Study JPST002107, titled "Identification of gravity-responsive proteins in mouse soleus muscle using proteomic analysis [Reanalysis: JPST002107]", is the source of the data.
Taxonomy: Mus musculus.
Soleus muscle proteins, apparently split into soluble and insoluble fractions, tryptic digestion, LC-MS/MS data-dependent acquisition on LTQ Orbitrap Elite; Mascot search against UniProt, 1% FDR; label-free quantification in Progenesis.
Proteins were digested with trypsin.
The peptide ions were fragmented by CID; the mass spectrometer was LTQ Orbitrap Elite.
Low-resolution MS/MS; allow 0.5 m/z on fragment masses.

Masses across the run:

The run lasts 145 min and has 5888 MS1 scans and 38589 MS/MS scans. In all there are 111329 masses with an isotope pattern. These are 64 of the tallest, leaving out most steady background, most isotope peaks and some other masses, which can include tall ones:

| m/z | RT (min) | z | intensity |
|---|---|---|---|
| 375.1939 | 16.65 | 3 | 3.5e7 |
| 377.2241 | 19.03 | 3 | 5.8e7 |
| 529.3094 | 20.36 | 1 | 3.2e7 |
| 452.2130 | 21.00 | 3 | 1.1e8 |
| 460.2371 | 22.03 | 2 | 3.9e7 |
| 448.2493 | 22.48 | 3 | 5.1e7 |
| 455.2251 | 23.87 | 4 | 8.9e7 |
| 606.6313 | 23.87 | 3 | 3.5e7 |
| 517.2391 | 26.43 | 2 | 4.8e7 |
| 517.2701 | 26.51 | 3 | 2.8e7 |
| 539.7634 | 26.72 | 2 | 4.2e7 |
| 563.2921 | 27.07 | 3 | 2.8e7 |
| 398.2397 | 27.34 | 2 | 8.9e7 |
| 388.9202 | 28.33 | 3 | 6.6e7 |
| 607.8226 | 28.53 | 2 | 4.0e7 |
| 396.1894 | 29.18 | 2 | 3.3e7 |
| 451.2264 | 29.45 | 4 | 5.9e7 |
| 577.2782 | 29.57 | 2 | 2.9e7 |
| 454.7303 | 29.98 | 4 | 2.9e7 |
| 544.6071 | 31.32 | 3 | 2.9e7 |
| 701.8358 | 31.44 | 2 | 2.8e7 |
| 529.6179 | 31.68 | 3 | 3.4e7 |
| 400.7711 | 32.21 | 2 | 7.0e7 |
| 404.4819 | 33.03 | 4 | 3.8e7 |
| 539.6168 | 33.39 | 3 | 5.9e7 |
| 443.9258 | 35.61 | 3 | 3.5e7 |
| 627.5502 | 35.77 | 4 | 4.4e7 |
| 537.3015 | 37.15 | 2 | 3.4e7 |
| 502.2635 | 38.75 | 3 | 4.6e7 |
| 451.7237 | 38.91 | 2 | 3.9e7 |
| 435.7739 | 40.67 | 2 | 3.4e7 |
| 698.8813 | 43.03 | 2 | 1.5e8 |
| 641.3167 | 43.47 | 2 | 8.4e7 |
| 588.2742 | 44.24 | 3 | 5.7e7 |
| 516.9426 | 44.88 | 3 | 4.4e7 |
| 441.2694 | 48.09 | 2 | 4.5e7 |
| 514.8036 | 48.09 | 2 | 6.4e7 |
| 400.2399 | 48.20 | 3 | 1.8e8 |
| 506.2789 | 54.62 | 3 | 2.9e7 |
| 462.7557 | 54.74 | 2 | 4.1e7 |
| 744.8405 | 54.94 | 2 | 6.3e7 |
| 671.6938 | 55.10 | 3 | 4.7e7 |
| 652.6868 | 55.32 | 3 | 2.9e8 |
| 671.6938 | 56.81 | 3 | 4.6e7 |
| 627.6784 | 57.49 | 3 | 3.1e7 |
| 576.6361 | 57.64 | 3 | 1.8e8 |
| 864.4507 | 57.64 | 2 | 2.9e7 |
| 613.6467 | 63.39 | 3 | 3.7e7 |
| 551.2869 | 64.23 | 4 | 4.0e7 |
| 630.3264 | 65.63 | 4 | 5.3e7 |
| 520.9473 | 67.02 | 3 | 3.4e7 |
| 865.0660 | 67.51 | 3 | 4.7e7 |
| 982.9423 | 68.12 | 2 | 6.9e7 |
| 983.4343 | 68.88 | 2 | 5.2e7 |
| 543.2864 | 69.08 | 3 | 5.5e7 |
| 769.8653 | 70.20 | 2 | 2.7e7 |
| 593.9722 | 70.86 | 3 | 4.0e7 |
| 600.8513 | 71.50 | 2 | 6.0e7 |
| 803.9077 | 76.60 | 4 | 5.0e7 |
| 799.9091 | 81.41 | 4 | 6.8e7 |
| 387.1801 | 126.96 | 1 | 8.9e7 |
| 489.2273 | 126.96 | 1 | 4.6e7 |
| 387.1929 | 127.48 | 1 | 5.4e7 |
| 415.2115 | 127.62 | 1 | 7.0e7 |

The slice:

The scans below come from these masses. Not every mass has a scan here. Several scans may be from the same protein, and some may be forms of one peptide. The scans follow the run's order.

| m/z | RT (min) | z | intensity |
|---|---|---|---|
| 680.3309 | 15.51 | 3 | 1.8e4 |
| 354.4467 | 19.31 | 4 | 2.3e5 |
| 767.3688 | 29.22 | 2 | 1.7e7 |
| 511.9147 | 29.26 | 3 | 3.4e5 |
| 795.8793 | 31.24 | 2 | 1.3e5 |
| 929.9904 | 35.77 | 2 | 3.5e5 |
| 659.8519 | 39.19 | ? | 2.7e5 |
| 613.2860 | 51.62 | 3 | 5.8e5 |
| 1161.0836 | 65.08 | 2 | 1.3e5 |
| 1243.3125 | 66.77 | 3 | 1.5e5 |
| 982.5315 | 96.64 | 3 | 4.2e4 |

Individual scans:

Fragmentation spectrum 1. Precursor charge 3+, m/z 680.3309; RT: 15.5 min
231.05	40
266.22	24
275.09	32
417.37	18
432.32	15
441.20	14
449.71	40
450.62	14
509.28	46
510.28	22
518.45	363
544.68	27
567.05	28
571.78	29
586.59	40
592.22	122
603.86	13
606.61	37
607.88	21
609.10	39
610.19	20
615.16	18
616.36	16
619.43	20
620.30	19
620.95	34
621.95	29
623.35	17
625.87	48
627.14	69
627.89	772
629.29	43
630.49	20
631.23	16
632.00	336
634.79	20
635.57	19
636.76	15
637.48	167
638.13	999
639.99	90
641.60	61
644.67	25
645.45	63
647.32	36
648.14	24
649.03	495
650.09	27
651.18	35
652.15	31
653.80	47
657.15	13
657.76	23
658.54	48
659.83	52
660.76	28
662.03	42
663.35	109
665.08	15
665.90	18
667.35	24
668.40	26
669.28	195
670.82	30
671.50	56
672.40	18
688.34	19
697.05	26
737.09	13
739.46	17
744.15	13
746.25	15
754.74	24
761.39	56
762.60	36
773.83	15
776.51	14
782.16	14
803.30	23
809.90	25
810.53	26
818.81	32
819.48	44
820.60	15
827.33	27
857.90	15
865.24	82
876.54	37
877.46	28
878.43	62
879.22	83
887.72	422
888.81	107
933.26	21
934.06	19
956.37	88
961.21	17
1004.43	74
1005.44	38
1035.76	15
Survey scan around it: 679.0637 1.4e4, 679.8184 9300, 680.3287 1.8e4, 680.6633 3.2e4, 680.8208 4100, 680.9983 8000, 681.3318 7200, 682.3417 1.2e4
Call: KHHEDEIDHHSKEIER [very strong]
From: ATPase inhibitor, mitochondrial (Atp5if1, O35143)
Peaks accounted for: y6+ at 761.39, y8++ at 518.45, y14++ at 887.72, y14+++ at 592.22, y15++ at 956.37, b2+ at 266.22, b5+ at 647.32, b8+ at 1004.43, b10++ at 639.99, y14-NH3++ at 879.22, b5-H2O+ at 629.29, b8+ iso1 at 1005.44

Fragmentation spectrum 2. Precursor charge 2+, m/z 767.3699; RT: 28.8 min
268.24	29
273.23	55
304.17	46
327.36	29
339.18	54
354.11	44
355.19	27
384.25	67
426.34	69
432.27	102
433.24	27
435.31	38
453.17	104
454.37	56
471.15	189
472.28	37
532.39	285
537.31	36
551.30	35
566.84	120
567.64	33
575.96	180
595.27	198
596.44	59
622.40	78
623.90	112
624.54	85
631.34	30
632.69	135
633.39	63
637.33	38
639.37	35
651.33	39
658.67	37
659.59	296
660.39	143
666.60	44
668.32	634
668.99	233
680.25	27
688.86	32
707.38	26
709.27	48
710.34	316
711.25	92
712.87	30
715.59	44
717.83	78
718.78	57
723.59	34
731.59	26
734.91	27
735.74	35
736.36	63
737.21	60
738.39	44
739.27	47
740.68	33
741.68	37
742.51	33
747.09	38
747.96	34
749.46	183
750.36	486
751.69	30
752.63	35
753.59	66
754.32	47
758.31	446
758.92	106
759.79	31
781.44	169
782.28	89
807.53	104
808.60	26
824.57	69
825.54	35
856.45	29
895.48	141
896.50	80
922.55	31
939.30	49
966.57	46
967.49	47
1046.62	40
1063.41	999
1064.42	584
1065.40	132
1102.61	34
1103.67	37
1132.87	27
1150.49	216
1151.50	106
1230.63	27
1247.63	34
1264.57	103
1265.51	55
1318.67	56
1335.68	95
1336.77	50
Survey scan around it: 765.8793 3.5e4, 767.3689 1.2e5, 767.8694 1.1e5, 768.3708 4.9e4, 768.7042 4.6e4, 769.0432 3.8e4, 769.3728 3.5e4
Call: VVANSPANADYQER [very strong]
From: Isoform 2 of LIM domain-binding protein 3 (Ldb3, Q9JKS4-2) (or a close relative)
Peaks accounted for: y2+ at 304.17, y3+ at 432.27, y4+ at 595.27, y5+ at 710.34, y6+ at 781.44, y7+ at 895.48, y9+ at 1063.41, y9++ at 532.39, y10+ at 1150.49, y10++ at 575.96, y11+ at 1264.57, y11++ at 632.69, y12+ at 1335.68, y12++ at 668.32, b4+ at 384.25, b5+ at 471.15, b7+ at 639.37, b9+ at 824.57, b10+ at 939.30, b11+ at 1102.61, b12+ at 1230.63, y10-H2O++ at 566.84, y11-H2O++ at 623.90, b5-H2O+ at 453.17, b6-NH3+ at 551.30, b7-NH3+ at 622.40, b8-NH3+ at 736.36, b9-NH3+ at 807.53, precursor-H2O++ at 758.31, y3+ iso1 at 433.24, b5+ iso1 at 472.28, y4+ iso1 at 596.44, y5+ iso1 at 711.25, y6+ iso1 at 782.28, b9-NH3+ iso1 at 808.60, b9+ iso1 at 825.54, y7+ iso1 at 896.50, y9+ iso1 at 1064.42, y10+ iso1 at 1151.50, y11+ iso1 at 1265.51, y12+ iso1 at 1336.77

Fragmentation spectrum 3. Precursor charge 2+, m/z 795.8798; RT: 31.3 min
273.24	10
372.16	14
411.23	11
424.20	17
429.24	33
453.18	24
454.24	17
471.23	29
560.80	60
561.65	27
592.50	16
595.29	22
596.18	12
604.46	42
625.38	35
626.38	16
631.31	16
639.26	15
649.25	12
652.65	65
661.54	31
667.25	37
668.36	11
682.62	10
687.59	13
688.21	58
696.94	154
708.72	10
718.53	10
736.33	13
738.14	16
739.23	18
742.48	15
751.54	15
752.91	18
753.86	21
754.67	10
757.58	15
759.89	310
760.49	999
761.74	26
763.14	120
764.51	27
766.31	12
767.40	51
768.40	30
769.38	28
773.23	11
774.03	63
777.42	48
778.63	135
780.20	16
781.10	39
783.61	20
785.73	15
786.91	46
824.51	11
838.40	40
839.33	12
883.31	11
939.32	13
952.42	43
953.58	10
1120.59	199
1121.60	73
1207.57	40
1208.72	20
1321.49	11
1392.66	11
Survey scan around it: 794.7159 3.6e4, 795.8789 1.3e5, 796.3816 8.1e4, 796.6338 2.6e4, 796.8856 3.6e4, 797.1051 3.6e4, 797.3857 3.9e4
Relative to scan 2, the neutral mass is about 57.02 Da heavier. Shifted by that mass, divided by the ion's charge: scan 2's y5+ to 767.40, y6+ to 838.40, y7+ to 952.42, y9+ to 1120.59, y9++ to 560.80.
Call: VVANSPANADYQE[+57.0215]R [weak]; else VVANSPANAD[+57.0215]YQER [very weak]
From: Isoform 2 of LIM domain-binding protein 3 (Ldb3, Q9JKS4-2) (or a close relative), if the peptide is right
Peaks accounted for, assuming the first: y5+ at 767.40, y6+ at 838.40, y7+ at 952.42, y9+ at 1120.59, y9++ at 560.80, y10+ at 1207.57, y10++ at 604.46, y11++ at 661.54, y12++ at 696.94, y10-H2O++ at 595.29, b5-H2O+ at 453.18, precursor-H2O++ at 786.91, y5+ iso1 at 768.40, y6+ iso1 at 839.33, y7+ iso1 at 953.58, y9+ iso1 at 1121.60, y10+ iso1 at 1208.72

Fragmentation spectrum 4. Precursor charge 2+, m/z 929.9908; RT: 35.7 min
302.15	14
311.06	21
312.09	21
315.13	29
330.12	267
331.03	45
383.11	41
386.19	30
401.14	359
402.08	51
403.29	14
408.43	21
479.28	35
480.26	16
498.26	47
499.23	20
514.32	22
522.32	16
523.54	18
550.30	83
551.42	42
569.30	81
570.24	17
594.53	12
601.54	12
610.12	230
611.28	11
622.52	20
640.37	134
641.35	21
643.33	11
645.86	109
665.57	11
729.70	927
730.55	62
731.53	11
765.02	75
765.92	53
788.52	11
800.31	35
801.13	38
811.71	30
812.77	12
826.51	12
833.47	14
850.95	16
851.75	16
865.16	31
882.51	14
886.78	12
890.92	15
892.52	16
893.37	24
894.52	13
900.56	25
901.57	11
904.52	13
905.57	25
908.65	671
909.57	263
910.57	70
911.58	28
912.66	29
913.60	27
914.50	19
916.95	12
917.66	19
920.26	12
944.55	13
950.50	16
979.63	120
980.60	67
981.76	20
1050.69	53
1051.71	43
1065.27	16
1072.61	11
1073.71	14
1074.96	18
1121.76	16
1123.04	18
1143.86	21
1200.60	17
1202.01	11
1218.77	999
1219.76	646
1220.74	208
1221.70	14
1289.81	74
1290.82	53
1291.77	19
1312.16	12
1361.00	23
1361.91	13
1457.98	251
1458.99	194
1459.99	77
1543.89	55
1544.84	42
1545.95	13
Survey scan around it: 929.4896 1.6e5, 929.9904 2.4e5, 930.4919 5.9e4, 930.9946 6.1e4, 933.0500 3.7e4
Call: [+43.0058]-SEAAPAAPAAAPPAEKAPAK [strong]
From: Histone H1.2 (H1-2, P15864)
Peaks accounted for: y4+ at 386.19, y5+ at 514.32, y9+ at 908.65, y10+ at 979.63, y11+ at 1050.69, y13+ at 1218.77, y13++ at 610.12, y14+ at 1289.81, y14++ at 645.86, y16+ at 1457.98, y16++ at 729.70, y17++ at 765.02, y19++ at 865.16, b7+ at 641.35, b17+ at 1544.84, y9+ iso1 at 909.57, y10+ iso1 at 980.60, y11+ iso1 at 1051.71, y13+ iso1 at 1219.76, y14+ iso1 at 1290.82, y16+ iso1 at 1458.99, b17+ iso1 at 1545.95

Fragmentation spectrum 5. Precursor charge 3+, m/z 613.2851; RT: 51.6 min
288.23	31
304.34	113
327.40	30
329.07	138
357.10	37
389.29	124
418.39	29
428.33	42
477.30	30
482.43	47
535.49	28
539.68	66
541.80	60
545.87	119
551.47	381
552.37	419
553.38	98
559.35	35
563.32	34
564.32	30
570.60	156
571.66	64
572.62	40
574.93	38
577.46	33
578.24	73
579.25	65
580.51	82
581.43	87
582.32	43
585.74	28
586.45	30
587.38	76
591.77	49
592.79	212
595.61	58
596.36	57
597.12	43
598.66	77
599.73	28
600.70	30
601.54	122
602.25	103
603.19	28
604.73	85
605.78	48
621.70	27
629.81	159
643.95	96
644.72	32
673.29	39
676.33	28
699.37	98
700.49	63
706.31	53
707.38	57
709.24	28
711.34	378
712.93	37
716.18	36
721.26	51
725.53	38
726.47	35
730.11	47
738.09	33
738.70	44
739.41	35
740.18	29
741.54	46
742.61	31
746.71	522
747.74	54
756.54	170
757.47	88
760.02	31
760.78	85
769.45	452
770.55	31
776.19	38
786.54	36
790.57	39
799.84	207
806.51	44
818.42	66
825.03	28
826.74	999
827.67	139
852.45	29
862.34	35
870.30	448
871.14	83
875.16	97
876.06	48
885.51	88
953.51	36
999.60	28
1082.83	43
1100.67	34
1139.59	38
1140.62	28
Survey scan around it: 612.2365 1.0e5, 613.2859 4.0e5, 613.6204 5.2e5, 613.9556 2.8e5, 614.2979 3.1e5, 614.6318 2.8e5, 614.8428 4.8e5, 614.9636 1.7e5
Call: VSC[+57.0215]AYKEDEGFYTIR [very strong]
From: Myomesin-3 (Myom3, A2ABU4)
Peaks accounted for: y2+ at 288.23, y3+ at 389.29, y4+ at 552.37, y5+ at 699.37, y6+ at 756.54, y7+ at 885.51, y11++ at 711.34, y12++ at 746.71, y13++ at 826.74, y13+++ at 551.47, y14++ at 870.30, y14+++ at 580.51, b5+ at 581.43, b8+ at 953.51, b8++ at 477.30, b9++ at 541.80, b10+ at 1139.59, b10++ at 570.60, b11++ at 643.95, b5-H2O+ at 563.32, y4+ iso1 at 553.38, b5+ iso1 at 582.32, y6+ iso1 at 757.47, b10+ iso1 at 1140.62

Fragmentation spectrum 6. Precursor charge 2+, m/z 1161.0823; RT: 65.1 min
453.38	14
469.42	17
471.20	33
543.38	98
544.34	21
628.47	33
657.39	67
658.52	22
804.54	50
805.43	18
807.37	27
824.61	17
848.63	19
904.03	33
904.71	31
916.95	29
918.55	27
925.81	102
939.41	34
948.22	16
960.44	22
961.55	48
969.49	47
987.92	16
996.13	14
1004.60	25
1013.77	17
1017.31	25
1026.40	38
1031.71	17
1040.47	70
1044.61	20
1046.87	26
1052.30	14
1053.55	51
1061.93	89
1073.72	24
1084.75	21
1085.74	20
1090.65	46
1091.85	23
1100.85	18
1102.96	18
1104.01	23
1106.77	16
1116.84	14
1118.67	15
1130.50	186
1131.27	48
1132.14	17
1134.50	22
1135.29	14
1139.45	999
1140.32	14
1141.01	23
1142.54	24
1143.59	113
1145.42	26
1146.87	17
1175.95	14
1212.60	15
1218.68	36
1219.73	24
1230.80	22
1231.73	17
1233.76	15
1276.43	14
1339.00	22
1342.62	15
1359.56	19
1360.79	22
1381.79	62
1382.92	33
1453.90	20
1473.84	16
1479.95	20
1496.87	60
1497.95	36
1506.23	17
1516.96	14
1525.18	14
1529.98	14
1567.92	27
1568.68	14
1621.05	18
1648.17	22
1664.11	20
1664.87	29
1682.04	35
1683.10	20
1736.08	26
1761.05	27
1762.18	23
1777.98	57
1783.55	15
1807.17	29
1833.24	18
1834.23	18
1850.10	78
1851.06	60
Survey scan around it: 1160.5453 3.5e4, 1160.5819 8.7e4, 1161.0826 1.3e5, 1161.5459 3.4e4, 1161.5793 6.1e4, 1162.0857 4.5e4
Call: VVANSPANADYQERFN[+0.9840]PSVLK via the M+1 peak [moderate]
From: Isoform 2 of LIM domain-binding protein 3 (Ldb3, Q9JKS4-2) (or a close relative), if the peptide is right
Peaks accounted for: y5+ at 543.38, y8+ at 961.55, y9+ at 1090.65, y10+ at 1218.68, y11+ at 1381.79, y12+ at 1496.87, y13+ at 1567.92, y14+ at 1682.04, y16+ at 1850.10, y16++ at 925.81, y19++ at 1061.93, b5+ at 471.20, b10+ at 939.41, b12+ at 1230.80, b16+ at 1777.98, y9-NH3+ at 1073.72, y14-NH3+ at 1664.87, b9-NH3+ at 807.37, y5+ iso1 at 544.34, y10+ iso1 at 1219.73, b12+ iso1 at 1231.73, y11+ iso1 at 1382.92, y12+ iso1 at 1497.95, y14+ iso1 at 1683.10, y16+ iso1 at 1851.06

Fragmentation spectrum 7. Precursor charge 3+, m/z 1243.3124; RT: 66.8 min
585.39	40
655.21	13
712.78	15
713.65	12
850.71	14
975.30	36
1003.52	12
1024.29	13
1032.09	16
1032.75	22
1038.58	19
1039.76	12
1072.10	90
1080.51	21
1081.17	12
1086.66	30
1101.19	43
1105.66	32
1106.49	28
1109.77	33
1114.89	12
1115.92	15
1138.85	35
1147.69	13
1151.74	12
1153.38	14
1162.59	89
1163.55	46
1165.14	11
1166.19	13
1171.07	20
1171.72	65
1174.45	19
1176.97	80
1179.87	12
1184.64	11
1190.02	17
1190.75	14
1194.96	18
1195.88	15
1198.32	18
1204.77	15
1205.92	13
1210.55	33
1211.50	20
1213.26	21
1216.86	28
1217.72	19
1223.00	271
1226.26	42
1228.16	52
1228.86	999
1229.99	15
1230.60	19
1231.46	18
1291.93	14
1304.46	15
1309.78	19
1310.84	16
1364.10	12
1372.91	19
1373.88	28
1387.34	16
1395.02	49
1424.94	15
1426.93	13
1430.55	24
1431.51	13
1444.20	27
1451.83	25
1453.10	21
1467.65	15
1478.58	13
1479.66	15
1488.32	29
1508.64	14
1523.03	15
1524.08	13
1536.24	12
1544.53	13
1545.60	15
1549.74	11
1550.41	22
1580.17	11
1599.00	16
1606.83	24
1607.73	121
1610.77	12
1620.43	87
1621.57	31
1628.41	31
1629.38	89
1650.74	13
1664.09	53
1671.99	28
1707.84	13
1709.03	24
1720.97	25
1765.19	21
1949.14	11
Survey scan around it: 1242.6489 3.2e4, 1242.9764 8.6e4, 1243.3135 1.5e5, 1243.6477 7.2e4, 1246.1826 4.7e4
Call: VVANSPAN[+0.9840]ADYQERFNPSVLKDSALSTHKPIEVK via the M+2 peak [very weak]; else VVANSPANADYQ[+0.9840]ERFNPSVLKDSALSTHKPIEVK via the M+2 peak [very weak]; else VVANSPANADYQERFN[+0.9840]PSVLKDSALSTHKPIEVK via the M+2 peak [very weak]
From: Isoform 2 of LIM domain-binding protein 3 (Ldb3, Q9JKS4-2) (or a close relative)
Peaks accounted for, assuming the first: y5+ at 585.39, y11+ at 1223.00, y16+ at 1765.19, y18++ at 975.30, y29++ at 1628.41, y30++ at 1671.99, y32+++ at 1176.97, b15+ at 1664.09, b11-NH3+ at 1086.66

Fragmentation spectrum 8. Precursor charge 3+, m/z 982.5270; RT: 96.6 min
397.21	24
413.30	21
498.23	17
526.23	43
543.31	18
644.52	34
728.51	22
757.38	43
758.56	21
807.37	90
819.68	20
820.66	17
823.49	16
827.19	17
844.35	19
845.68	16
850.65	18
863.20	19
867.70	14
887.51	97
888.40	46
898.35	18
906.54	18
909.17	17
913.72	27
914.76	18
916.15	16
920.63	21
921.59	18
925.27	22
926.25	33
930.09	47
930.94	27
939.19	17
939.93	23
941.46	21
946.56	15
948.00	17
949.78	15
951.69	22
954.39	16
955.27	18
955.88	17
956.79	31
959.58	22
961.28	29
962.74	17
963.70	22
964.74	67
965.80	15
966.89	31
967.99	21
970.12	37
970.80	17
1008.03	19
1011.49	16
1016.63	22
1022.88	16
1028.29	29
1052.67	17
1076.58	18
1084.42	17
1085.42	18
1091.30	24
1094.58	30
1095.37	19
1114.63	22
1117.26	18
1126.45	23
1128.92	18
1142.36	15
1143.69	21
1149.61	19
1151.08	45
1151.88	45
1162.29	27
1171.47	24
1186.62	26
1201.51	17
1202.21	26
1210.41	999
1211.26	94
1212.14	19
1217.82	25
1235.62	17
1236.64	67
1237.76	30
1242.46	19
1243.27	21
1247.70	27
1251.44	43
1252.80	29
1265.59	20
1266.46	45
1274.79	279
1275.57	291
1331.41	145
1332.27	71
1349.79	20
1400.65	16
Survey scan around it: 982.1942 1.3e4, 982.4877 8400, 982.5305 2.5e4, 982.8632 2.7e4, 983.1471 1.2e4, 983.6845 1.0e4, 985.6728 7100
Call: GLLIEPAANSYLLAERDLYLEN[+0.9840]PEIK [very weak]; else GLLIEPAANSYLLAERDLYLENPEIK via the M+1 peak [very weak]; else GLLIEPAAN[+0.9840]SYLLAERDLYLENPEIK [very weak]
From: Protein-glutamine gamma-glutamyltransferase 2 (Tgm2, P21981), if the peptide is right
Peaks accounted for, assuming the first: y18++ at 1091.30, y20++ at 1162.29, y21++ at 1210.41, y21+++ at 807.37, y22++ at 1275.57, y23++ at 1331.41, b4+ at 397.21, b5+ at 526.23

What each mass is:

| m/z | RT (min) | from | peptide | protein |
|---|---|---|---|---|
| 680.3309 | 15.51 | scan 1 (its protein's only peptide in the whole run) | KHHEDEIDHHSKEIER | Atp5if1 (rests on one peptide) |
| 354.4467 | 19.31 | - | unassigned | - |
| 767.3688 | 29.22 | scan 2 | VVANSPANADYQER | Ldb3 (or a close relative) |
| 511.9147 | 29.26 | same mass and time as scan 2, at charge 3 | VVANSPANADYQER | Ldb3 (or a close relative) |
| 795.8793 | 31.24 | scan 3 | VVANSPANADYQE[+57.0215]R (uncertain) | Ldb3 (or a close relative), if the peptide is right |
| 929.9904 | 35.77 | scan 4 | [+43.0058]-SEAAPAAPAAAPPAEKAPAK | H1-2 |
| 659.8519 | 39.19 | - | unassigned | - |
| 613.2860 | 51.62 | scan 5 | VSC[+57.0215]AYKEDEGFYTIR | Myom3 |
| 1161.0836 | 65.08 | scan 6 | VVANSPANADYQERFN[+0.9840]PSVLK via the M+1 peak (uncertain) | Ldb3 (or a close relative), if the peptide is right |
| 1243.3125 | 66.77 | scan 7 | VVANSPAN[+0.9840]ADYQERFNPSVLKDSALSTHKPIEVK via the M+2 peak (uncertain) | Ldb3 (or a close relative) |
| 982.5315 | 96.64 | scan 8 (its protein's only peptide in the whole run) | GLLIEPAANSYLLAERDLYLEN[+0.9840]PEIK (only a guess) | Tgm2, if the peptide is right (rests on one peptide) |

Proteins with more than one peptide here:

- Scans 2 and 7: 2 peptides of Isoform 2 of LIM domain-binding protein 3 (Ldb3, Q9JKS4-2). These scans cover residues 108-141 of its 684 residues. Each could also come from a close relative. Scans 3 and 6 may belong here too.